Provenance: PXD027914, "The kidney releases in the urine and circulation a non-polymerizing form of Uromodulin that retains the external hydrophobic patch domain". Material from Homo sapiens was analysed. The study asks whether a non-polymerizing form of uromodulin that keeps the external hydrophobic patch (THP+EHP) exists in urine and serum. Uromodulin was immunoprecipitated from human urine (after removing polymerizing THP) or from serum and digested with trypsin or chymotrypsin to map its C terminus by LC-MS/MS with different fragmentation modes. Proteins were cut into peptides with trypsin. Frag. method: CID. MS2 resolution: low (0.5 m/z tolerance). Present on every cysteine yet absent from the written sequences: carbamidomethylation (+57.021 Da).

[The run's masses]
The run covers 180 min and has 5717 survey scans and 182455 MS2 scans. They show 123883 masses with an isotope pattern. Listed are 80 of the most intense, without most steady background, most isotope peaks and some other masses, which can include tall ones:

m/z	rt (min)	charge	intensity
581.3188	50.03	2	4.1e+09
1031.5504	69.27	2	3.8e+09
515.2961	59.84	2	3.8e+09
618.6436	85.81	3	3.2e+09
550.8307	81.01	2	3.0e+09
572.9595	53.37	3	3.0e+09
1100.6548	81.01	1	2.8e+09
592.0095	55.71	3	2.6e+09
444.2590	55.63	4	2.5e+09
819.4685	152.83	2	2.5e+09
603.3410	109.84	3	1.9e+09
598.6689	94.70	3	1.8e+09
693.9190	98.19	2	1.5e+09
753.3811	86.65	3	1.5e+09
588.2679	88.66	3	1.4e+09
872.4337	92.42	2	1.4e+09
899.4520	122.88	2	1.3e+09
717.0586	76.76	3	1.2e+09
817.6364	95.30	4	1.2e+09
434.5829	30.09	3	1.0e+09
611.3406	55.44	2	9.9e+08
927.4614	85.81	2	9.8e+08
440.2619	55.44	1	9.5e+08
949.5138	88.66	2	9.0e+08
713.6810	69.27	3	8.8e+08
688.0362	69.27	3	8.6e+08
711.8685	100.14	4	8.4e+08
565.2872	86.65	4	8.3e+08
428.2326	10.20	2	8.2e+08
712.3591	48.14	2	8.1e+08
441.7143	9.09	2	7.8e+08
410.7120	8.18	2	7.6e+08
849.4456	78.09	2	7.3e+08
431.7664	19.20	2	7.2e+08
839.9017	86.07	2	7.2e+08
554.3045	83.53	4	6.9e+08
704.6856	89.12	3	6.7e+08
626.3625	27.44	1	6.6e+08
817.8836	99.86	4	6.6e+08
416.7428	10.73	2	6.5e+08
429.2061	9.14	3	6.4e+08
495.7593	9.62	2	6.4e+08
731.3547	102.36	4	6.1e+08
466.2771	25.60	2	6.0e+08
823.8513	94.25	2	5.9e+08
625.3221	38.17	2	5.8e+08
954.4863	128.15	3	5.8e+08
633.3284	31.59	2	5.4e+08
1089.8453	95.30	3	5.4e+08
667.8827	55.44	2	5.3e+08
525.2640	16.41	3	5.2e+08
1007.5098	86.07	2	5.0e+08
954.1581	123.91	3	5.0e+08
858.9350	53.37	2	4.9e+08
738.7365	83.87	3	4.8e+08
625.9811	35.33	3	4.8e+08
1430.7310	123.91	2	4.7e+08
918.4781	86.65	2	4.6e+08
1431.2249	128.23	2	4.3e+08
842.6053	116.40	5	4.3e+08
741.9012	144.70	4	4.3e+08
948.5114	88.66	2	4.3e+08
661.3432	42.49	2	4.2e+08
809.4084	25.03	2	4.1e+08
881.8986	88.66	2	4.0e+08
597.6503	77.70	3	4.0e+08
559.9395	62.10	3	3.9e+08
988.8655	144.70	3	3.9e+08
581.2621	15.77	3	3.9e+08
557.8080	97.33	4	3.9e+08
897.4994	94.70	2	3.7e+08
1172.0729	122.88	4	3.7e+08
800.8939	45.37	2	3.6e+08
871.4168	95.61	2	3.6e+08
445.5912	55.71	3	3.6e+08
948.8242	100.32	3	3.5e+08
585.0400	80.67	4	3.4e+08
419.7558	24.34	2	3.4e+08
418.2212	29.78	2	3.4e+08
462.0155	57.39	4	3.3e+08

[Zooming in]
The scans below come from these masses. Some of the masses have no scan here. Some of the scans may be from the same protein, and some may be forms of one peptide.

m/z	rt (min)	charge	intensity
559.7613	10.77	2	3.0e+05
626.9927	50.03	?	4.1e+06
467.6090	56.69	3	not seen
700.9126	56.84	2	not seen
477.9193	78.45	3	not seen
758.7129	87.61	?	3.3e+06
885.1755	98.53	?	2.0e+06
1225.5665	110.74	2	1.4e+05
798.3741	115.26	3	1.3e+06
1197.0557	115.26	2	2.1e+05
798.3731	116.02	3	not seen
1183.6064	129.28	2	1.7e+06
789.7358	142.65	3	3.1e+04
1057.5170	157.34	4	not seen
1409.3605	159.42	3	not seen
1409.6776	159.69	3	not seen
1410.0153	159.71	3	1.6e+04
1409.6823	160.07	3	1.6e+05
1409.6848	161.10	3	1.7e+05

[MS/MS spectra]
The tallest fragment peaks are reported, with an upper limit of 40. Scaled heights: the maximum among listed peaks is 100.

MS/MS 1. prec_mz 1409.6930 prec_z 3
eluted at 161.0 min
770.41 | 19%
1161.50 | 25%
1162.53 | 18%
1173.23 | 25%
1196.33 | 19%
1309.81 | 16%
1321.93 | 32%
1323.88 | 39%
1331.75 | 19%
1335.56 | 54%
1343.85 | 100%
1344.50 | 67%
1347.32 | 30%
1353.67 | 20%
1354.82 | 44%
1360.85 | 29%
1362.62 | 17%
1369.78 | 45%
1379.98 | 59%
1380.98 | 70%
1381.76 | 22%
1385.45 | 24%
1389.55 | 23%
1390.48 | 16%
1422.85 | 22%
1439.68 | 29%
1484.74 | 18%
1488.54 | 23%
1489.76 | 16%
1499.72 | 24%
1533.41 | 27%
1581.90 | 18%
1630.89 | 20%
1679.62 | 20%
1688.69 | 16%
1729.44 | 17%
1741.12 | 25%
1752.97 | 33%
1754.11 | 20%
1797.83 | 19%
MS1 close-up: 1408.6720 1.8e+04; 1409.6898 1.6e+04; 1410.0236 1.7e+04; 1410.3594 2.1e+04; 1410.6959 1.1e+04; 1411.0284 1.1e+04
Best candidate: LGEFWLGNDNIHALTAQGTSELRVDLVDFEDNYQFAK picked at isotope +1
Conf.: low, 50%
Other possibilities: LGEFWLGNDNIHALTAQ[+0.9840]GTSELRVDLVDFEDNYQFAK (very low, 15%); LGEFWLGNDNIHALTAQGTSELRVDLVDFEDN[+0.9840]YQFAK (very low, 5%)
Protein: Ficolin-2 (FCN2, Q15485), if the peptide is right
Fragment ions, assuming the first: 770.41 -> y6, 1161.50 -> y9, 1162.53 -> y9 isotope, 1309.81 -> y34³⁺, 1323.88 -> y23²⁺, 1360.85 -> b25-H2O²⁺ or b36³⁺, 1369.78 -> b25²⁺, 1379.98 -> y24²⁺, 1439.68 -> a13, 1488.54 -> y12, 1533.41 -> b28²⁺, 1741.12 -> y31²⁺, 1752.97 -> b16, 1754.11 -> b16 isotope, 1797.83 -> y32²⁺

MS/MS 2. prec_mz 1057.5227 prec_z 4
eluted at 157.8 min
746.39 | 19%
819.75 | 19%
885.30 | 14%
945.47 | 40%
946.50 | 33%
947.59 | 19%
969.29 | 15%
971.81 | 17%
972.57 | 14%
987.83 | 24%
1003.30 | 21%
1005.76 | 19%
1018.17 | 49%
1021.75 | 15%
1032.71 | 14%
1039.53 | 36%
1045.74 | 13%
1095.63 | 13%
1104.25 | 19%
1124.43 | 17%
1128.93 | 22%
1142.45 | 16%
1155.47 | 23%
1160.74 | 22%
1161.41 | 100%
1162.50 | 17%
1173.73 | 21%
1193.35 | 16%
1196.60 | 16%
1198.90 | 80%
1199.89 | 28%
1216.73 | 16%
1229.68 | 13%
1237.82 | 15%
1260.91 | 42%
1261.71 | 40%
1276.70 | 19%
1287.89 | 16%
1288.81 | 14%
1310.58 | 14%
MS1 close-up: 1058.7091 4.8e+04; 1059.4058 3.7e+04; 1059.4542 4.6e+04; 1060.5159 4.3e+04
Best candidate: LGEFWLGNDNIHALTAQGTSELRVDLVDFEDNYQFAK picked at isotope +1
Conf.: moderate, 75%
Protein: Ficolin-2 (FCN2, Q15485), if the peptide is right
Fragment ions: 746.39 -> b6, 885.30 -> y7, 1161.41 -> y9, 1162.50 -> y9 isotope, 1173.73 -> y20²⁺, 1198.90 -> y32³⁺, 1237.82 -> y21²⁺, 1260.91 -> y33³⁺, 1276.70 -> y10

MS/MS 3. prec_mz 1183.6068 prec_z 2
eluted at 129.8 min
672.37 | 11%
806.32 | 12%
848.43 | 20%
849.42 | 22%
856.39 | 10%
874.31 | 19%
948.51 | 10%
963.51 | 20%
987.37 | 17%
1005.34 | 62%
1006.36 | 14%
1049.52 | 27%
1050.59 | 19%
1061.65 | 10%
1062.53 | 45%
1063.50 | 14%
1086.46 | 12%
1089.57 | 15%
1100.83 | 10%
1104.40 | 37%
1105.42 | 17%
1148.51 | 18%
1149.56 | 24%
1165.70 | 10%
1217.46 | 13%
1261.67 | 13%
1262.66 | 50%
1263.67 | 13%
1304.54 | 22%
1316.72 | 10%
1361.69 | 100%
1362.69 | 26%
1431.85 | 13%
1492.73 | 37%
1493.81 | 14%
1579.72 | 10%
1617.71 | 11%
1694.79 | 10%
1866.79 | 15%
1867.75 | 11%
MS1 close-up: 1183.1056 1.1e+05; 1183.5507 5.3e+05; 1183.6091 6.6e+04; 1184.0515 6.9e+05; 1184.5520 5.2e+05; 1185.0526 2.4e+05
Best candidate: LVETGFCRVGQAGLELLSSSDK
Conf.: low, 50%
Protein: Putative uncharacterized protein FLJ45256 (Q6ZSR6), if the peptide is right
Fragment ions: 963.51 -> b8, 1062.53 -> b9, 1063.50 -> b9 isotope, 1304.54 -> y13, 1617.71 -> b15, 1866.79 -> y17, 1867.75 -> y17 isotope

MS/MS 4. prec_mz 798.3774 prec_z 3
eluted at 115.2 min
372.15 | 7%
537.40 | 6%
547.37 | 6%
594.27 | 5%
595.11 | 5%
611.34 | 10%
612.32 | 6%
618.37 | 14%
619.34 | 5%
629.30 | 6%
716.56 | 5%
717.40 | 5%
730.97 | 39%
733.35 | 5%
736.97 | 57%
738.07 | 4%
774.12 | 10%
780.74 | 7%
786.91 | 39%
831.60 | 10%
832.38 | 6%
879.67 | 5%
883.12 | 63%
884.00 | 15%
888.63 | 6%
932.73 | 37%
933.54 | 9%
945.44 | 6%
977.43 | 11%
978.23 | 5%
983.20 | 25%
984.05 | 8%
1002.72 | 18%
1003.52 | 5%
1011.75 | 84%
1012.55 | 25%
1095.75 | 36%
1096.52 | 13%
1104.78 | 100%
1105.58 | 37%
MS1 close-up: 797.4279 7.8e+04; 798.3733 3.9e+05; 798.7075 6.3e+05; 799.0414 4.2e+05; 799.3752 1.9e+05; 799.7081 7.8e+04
Best candidate: QWGTVCDDGWDIKDVAVLCR
Conf.: very high, 99%
Protein: CD5 antigen-like (CD5L, O43866)
Fragment ions: 372.15 -> b3, 537.40 -> y9²⁺, 547.37 -> y4, 594.27 -> b10-H2O²⁺, 618.37 -> y5, 619.34 -> y5 isotope, 716.56 -> y12²⁺, 774.12 -> y13²⁺, 831.60 -> y14²⁺, 888.63 -> b15²⁺, 945.44 -> b8-NH3, 1002.72 -> y17-H2O²⁺, 1011.75 -> y17²⁺

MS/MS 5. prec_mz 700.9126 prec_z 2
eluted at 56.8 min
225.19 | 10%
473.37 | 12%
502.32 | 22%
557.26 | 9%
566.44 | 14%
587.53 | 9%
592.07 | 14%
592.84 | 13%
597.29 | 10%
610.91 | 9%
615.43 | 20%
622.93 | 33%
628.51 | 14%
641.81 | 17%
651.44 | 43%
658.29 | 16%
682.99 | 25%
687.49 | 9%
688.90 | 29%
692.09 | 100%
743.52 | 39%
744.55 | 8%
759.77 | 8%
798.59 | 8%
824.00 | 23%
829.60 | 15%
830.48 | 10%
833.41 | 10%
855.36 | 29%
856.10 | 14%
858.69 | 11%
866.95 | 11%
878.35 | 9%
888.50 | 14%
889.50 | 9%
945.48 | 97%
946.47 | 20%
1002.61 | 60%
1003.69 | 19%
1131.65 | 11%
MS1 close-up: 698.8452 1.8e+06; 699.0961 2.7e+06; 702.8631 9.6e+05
Best candidate: VGLEGSDKLTILR
Conf.: very high, 99%
Protein: Ficolin-2 (FCN2, Q15485) (or a close relative)
Fragment ions: 473.37 -> y8²⁺, 502.32 -> y4, 566.44 -> y10²⁺, 615.43 -> y5, 622.93 -> y11²⁺, 651.44 -> y12²⁺, 658.29 -> b7, 692.09 -> prec-H2O²⁺, 743.52 -> y6, 744.55 -> y6 isotope, 858.69 -> y7, 945.48 -> y8, 946.47 -> y8 isotope, 1002.61 -> y9, 1003.69 -> y9 isotope, 1131.65 -> y10

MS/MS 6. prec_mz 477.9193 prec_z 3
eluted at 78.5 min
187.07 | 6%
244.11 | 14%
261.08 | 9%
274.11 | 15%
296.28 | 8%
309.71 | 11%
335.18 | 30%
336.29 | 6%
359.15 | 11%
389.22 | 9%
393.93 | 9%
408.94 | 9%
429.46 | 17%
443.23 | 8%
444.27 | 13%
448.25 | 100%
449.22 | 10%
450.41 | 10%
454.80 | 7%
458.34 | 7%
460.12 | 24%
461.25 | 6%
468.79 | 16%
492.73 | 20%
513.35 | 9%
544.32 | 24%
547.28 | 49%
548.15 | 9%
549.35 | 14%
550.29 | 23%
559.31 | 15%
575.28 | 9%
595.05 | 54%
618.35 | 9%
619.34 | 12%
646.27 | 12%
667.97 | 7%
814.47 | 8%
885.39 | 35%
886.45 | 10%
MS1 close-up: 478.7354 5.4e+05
Best candidate: GWDIKDVAVLCR
Conf.: very high, 99%
Protein: CD5 antigen-like (CD5L, O43866)
Fragment ions: 244.11 -> b2, 274.11 -> y4²⁺, 309.71 -> y5²⁺, 335.18 -> y2, 359.15 -> b3, 443.23 -> b8²⁺, 444.27 -> a4, 448.25 -> y3, 449.22 -> y3 isotope, 492.73 -> b9²⁺, 547.28 -> y4, 548.15 -> y4 isotope, 549.35 -> b10²⁺, 595.05 -> y10²⁺, 618.35 -> y5, 814.47 -> b7, 885.39 -> b8, 886.45 -> b8 isotope

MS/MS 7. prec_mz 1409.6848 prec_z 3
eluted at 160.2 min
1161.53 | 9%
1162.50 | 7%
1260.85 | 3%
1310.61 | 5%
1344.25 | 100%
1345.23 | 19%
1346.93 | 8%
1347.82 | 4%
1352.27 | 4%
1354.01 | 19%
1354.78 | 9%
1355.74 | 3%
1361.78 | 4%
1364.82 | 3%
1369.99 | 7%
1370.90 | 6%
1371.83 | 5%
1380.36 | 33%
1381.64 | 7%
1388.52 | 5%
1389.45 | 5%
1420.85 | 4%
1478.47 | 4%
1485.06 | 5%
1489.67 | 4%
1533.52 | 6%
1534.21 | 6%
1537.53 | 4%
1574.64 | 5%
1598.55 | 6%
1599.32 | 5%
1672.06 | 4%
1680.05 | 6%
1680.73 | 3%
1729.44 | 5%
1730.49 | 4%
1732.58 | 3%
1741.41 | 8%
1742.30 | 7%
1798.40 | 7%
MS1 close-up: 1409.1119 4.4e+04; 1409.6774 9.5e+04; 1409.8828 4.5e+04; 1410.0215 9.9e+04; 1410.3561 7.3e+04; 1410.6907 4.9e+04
Best candidate: LGEFWLGNDN[+0.9840]IHALTAQGTSELRVDLVDFEDNYQFAK
Conf.: very low, 15%
Other possibilities: LGEFWLGNDNIHALTAQGTSELRVDLVDFEDN[+0.9840]YQFAK (very low, 15%); LGEFWLGNDNIHALTAQGTSELRVDLVDFEDNYQ[+0.9840]FAK (very low, 10%); LGEFWLGNDNIHALTAQ[+0.9840]GTSELRVDLVDFEDNYQFAK (very low, 10%)
Too few site-determining ions to place the modification firmly.
Protein: Ficolin-2 (FCN2, Q15485), if the peptide is right
Fragment ions, assuming the first: 1161.53 -> y9, 1162.50 -> y9 isotope, 1380.36 -> y24²⁺, 1672.06 -> b30²⁺, 1729.44 -> b31²⁺, 1741.41 -> y31²⁺

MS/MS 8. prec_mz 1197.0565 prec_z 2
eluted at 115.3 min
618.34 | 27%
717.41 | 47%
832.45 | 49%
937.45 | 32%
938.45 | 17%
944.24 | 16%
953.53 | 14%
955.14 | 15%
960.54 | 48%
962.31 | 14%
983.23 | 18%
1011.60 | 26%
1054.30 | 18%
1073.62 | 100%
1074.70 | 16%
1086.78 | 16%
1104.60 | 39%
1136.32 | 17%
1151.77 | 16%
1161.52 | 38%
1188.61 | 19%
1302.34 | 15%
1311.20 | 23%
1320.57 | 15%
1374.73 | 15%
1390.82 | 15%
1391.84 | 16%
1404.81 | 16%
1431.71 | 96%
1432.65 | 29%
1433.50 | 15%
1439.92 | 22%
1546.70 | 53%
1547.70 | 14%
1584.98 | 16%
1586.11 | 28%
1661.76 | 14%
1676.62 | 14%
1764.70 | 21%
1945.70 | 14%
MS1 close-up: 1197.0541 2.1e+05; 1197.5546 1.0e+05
Best candidate: QWGTVCDDGWDIKDVAVLCR
Conf.: very high, 99%
Protein: CD5 antigen-like (CD5L, O43866)
Fragment ions: 618.34 -> y5, 717.41 -> y6, 832.45 -> y7, 944.24 -> b8-H2O, 960.54 -> y8, 962.31 -> b8, 1011.60 -> y17²⁺, 1073.62 -> y9, 1074.70 -> y9 isotope, 1188.61 -> y10, 1320.57 -> b11, 1374.73 -> y11, 1431.71 -> y12, 1432.65 -> y12 isotope, 1546.70 -> y13, 1547.70 -> y13 isotope, 1661.76 -> y14, 1676.62 -> b14

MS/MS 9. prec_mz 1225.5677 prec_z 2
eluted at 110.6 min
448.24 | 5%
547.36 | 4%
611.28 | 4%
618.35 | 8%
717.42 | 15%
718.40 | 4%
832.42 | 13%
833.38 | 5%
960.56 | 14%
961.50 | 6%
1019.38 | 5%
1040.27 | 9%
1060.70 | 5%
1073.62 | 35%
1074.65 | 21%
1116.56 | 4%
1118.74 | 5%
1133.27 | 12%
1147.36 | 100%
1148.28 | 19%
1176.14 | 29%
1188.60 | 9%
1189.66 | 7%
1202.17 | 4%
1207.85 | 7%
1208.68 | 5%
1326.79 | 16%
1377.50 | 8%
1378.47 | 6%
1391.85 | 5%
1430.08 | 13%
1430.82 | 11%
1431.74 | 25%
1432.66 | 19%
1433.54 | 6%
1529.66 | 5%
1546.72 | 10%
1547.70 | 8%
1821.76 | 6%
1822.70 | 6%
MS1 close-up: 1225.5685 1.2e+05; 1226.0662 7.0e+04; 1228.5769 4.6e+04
Compared with scan 4, the neutral mass is about 57.01 Da heavier. The peaks in common include scan 4's y4 and y5. Moved by the same mass, divided by the ion's charge: scan 4's y17²⁺ to 1040.27 (y18²⁺ here).
Best candidate: GQWGTVCDDGWDIKDVAVLCR
Conf.: very high, 99%
Protein: CD5 antigen-like (CD5L, O43866)
Fragment ions: 448.24 -> y3, 547.36 -> y4, 611.28 -> b6-H2O, 618.35 -> y5, 717.42 -> y6, 718.40 -> y6 isotope, 832.42 -> y7, 833.38 -> y7 isotope, 960.56 -> y8, 961.50 -> y8 isotope, 1019.38 -> b9, 1040.27 -> y18²⁺, 1073.62 -> y9, 1074.65 -> y9 isotope, 1133.27 -> y19²⁺, 1188.60 -> y10, 1189.66 -> y10 isotope, 1377.50 -> b12, 1378.47 -> b12 isotope, 1431.74 -> y12, 1432.66 -> y12 isotope, 1529.66 -> y13-NH3, 1546.72 -> y13, 1547.70 -> y13 isotope, 1821.76 -> y15, 1822.70 -> y15 isotope

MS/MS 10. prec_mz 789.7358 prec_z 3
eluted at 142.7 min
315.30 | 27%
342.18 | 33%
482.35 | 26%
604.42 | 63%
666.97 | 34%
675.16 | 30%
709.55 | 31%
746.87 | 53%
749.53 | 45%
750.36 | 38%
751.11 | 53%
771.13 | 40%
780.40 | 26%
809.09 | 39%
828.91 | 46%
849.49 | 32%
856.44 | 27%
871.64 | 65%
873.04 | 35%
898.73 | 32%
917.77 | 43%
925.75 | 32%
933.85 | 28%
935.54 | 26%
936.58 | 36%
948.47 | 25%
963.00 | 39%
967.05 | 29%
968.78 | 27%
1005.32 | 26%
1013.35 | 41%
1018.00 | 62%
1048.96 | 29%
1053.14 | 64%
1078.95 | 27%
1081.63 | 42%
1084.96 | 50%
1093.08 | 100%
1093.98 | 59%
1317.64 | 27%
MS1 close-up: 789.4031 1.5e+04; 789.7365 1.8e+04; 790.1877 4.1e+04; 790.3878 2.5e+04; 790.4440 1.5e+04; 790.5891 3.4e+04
Best candidate: none found

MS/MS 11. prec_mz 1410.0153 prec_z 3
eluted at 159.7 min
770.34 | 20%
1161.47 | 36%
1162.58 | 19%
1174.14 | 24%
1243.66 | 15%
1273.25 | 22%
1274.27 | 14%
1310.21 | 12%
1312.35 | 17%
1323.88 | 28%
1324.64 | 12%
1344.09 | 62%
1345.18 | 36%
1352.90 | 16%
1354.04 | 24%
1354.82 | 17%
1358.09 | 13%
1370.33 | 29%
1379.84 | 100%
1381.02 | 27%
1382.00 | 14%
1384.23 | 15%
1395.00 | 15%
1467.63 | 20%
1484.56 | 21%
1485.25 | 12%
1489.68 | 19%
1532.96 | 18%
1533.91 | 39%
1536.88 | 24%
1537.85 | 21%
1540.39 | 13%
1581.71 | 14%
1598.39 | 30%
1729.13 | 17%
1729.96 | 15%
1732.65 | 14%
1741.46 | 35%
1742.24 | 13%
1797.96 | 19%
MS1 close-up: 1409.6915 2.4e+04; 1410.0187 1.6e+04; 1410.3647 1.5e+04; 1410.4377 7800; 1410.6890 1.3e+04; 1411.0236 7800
Best candidate: LGEFWLGNDNIHALTAQ[+0.9840]GTSELRVDLVDFEDN[+0.9840]YQFAK
Conf.: very low, 20%
Other possibilities: LGEFWLGNDNIHALTAQGTSELRVDLVDFEDN[+0.9840]YQFAK picked at isotope +1 (very low, 15%); LGEFWLGNDNIHALTAQ[+0.9840]GTSELRVDLVDFEDNYQ[+0.9840]FAK (very low, 15%); LGEFWLGN[+0.9840]DNIHALTAQGTSELRVDLVDFEDNYQFAK picked at isotope +1 (very low, 10%)
Protein: Ficolin-2 (FCN2, Q15485), if the peptide is right
Fragment ions, assuming the first: 1161.47 -> y31³⁺, 1174.14 -> y20²⁺, 1370.33 -> b25²⁺, 1467.63 -> b13, 1485.25 -> y26²⁺, 1489.68 -> y12, 1532.96 -> y27-H2O²⁺, 1533.91 -> b28²⁺, 1729.13 -> b31²⁺, 1741.46 -> y31²⁺

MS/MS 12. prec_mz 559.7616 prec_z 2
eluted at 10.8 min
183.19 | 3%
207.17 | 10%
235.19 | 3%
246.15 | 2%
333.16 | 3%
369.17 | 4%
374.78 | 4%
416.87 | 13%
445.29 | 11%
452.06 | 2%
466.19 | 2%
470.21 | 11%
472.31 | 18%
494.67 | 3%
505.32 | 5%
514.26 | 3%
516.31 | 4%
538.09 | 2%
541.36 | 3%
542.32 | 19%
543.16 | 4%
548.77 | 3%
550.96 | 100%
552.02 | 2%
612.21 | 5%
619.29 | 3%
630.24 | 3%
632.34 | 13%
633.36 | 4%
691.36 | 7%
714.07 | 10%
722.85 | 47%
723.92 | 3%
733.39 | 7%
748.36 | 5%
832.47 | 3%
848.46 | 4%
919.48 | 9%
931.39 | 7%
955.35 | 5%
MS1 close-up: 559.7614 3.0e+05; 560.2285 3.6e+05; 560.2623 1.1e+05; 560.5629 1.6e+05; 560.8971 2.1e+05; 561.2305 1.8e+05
Best candidate: QAADTCPEVK
Conf.: very high, 99%
Protein: Ficolin-2 (FCN2, Q15485) (or a close relative)
Fragment ions: 183.19 -> b2-NH3, 246.15 -> y2, 369.17 -> b4-NH3, 470.21 -> b5-NH3, 472.31 -> y4, 550.96 -> prec-H2O²⁺, 619.29 -> a6, 630.24 -> b6-NH3, 632.34 -> y5, 633.36 -> y5 isotope, 733.39 -> y6, 848.46 -> y7, 919.48 -> y8, 955.35 -> b9-NH3

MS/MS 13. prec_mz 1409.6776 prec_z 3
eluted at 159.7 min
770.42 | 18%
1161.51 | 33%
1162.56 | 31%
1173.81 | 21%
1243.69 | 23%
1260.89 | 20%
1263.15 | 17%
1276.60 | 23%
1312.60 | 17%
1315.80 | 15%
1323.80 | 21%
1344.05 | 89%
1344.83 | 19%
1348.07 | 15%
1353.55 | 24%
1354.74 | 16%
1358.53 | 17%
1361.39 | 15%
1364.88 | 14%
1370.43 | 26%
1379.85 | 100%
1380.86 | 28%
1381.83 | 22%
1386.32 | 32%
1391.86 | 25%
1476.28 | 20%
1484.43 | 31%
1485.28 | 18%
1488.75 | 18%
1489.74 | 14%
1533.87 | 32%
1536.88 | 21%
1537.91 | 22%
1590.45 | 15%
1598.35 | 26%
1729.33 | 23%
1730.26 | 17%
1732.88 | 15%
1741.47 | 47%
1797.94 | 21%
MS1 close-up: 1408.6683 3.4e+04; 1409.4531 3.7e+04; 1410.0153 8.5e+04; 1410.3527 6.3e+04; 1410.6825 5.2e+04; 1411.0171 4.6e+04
Best candidate: LGEFWLGNDN[+0.9840]IHALTAQGTSELRVDLVDFEDNYQFAK
Conf.: low, 45%
Other possibilities: LGEFWLGNDNIHALTAQ[+0.9840]GTSELRVDLVDFEDNYQFAK (very low, 25%); LGEFWLGN[+0.9840]DNIHALTAQGTSELRVDLVDFEDNYQFAK (very low, 10%)
Too few site-determining ions to place the modification firmly.
Protein: Ficolin-2 (FCN2, Q15485), if the peptide is right
Fragment ions, assuming the first: 770.42 -> y6, 1161.51 -> y9, 1173.81 -> y20²⁺, 1243.69 -> b11-NH3, 1263.15 -> b23²⁺, 1276.60 -> y10, 1312.60 -> b24²⁺, 1323.80 -> y23²⁺, 1358.53 -> y11-NH3, 1361.39 -> b25-H2O²⁺ or b36³⁺, 1370.43 -> b25²⁺, 1379.85 -> y24²⁺ or b12-H2O, 1476.28 -> b27²⁺, 1484.43 -> y26²⁺, 1488.75 -> y12, 1489.74 -> y12 isotope, 1533.87 -> b28²⁺, 1598.35 -> y28²⁺ or b29-H2O²⁺, 1729.33 -> b31²⁺, 1741.47 -> y31²⁺, 1797.94 -> y32²⁺

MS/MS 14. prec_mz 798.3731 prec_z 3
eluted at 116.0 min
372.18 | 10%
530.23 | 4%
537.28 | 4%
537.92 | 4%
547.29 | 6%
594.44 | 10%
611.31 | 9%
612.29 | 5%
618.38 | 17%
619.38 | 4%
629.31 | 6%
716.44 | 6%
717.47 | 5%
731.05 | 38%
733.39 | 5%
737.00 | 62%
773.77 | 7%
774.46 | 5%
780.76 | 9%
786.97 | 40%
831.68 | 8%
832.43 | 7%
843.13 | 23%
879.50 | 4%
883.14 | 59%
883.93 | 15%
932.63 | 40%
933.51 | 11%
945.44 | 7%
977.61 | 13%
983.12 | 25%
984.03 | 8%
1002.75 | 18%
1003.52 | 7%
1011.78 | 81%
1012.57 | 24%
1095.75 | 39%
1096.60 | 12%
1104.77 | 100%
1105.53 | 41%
The same precursor as scan 4. The peaks in common include that scan's b3, y4, y5, y9²⁺, y12²⁺, y13²⁺, y14²⁺ and y17²⁺.
Best candidate: QWGTVCDDGWDIKDVAVLCR
Conf.: very high, 99%
Protein: CD5 antigen-like (CD5L, O43866)
Fragment ions: 372.18 -> b3, 530.23 -> y4-NH3, 537.28 -> y9²⁺, 547.29 -> y4, 594.44 -> b10-H2O²⁺, 618.38 -> y5, 619.38 -> y5 isotope, 716.44 -> y12²⁺, 773.77 -> y13²⁺, 831.68 -> y14²⁺, 879.50 -> b15-H2O²⁺, 945.44 -> b8-NH3, 1002.75 -> y17-H2O²⁺, 1011.78 -> y17²⁺

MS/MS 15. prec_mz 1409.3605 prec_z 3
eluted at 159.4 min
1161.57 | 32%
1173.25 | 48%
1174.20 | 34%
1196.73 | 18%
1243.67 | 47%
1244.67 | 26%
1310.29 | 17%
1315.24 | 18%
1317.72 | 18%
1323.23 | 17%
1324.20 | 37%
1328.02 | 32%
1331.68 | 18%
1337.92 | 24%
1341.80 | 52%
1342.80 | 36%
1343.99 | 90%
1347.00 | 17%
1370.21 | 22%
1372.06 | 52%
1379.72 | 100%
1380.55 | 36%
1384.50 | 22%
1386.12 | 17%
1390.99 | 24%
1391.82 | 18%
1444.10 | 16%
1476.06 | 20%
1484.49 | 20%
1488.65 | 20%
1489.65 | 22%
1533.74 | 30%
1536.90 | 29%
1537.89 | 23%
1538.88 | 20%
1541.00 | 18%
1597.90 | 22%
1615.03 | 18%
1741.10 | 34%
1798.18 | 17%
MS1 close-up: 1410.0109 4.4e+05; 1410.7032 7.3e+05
Best candidate: LGEFWLGNDNIHALTAQGTSELRVDLVDFEDNYQFAK
Conf.: high, 90%
Protein: Ficolin-2 (FCN2, Q15485)
Fragment ions: 1161.57 -> y9, 1476.06 -> b27²⁺, 1484.49 -> y26²⁺, 1488.65 -> y12, 1489.65 -> y12 isotope, 1533.74 -> b28²⁺, 1541.00 -> y27²⁺, 1597.90 -> y28²⁺ or b29-H2O²⁺, 1741.10 -> y31²⁺

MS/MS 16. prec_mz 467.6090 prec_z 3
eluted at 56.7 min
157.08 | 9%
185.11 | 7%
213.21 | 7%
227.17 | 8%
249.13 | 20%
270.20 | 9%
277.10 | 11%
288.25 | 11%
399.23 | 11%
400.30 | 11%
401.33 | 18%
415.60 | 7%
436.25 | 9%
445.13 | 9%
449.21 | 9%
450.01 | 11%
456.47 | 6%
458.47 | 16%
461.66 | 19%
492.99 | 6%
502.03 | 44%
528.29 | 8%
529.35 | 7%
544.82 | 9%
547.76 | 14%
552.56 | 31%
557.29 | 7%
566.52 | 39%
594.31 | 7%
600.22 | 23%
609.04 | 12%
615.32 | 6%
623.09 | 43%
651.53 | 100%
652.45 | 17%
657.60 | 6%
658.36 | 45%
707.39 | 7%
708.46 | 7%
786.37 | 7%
Same neutral mass as scan 5, at another charge and at about the same time. Recurring here: scan 5's b7, y5, y10²⁺, y11²⁺ and y12²⁺.
Best candidate: VGLEGSDKLTILR
Conf.: very high, 99%
Protein: Ficolin-2 (FCN2, Q15485) (or a close relative)
Fragment ions: 157.08 -> b2, 270.20 -> b3, 288.25 -> y2, 399.23 -> b4, 401.33 -> y3, 415.60 -> y11³⁺, 461.66 -> prec-H2O³⁺, 492.99 -> y9-H2O²⁺, 502.03 -> y9²⁺, 566.52 -> y10²⁺, 615.32 -> y5, 623.09 -> y11²⁺, 651.53 -> y12²⁺, 658.36 -> b7, 786.37 -> b8

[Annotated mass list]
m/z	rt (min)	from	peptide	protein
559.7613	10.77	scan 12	QAADTCPEVK	FCN2 (or a close relative)
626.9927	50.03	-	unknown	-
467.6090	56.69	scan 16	VGLEGSDKLTILR	FCN2 (or a close relative)
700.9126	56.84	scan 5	VGLEGSDKLTILR	FCN2 (or a close relative)
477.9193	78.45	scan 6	GWDIKDVAVLCR	CD5L
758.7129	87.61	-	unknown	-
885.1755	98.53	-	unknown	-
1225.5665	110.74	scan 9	GQWGTVCDDGWDIKDVAVLCR	CD5L
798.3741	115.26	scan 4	QWGTVCDDGWDIKDVAVLCR	CD5L
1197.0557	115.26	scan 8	QWGTVCDDGWDIKDVAVLCR	CD5L
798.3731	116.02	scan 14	QWGTVCDDGWDIKDVAVLCR	CD5L
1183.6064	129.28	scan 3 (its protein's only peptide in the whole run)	LVETGFCRVGQAGLELLSSSDK (only a guess)	Putative uncharacterized protein FLJ45256 (Q6ZSR6), if the peptide is right (rests on one peptide)
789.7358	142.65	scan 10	unknown	-
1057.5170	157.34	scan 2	LGEFWLGNDNIHALTAQGTSELRVDLVDFEDNYQFAK picked at isotope +1 (uncertain)	FCN2, if the peptide is right
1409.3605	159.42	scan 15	LGEFWLGNDNIHALTAQGTSELRVDLVDFEDNYQFAK	FCN2
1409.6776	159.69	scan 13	LGEFWLGNDN[+0.9840]IHALTAQGTSELRVDLVDFEDNYQFAK (only a guess)	FCN2, if the peptide is right
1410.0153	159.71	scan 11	LGEFWLGNDNIHALTAQ[+0.9840]GTSELRVDLVDFEDN[+0.9840]YQFAK (only a guess)	FCN2, if the peptide is right
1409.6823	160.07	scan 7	LGEFWLGNDN[+0.9840]IHALTAQGTSELRVDLVDFEDNYQFAK (only a guess)	FCN2, if the peptide is right
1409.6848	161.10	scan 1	LGEFWLGNDNIHALTAQGTSELRVDLVDFEDNYQFAK picked at isotope +1 (uncertain)	FCN2, if the peptide is right

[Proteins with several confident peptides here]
- Scans 4, 6, 8, 9 and 14: 3 peptides of CD5 antigen-like (CD5L, O43866). These scans cover residues 43-63 of its 347 residues.
- Scans 5, 12, 15 and 16: 3 peptides of Ficolin-2 (FCN2, Q15485). These scans cover residues 27-36, 38-50 and 170-206 of its 313 residues. 2 of the peptides could also come from a close relative. Scans 1, 2, 7, 11 and 13 may belong here too.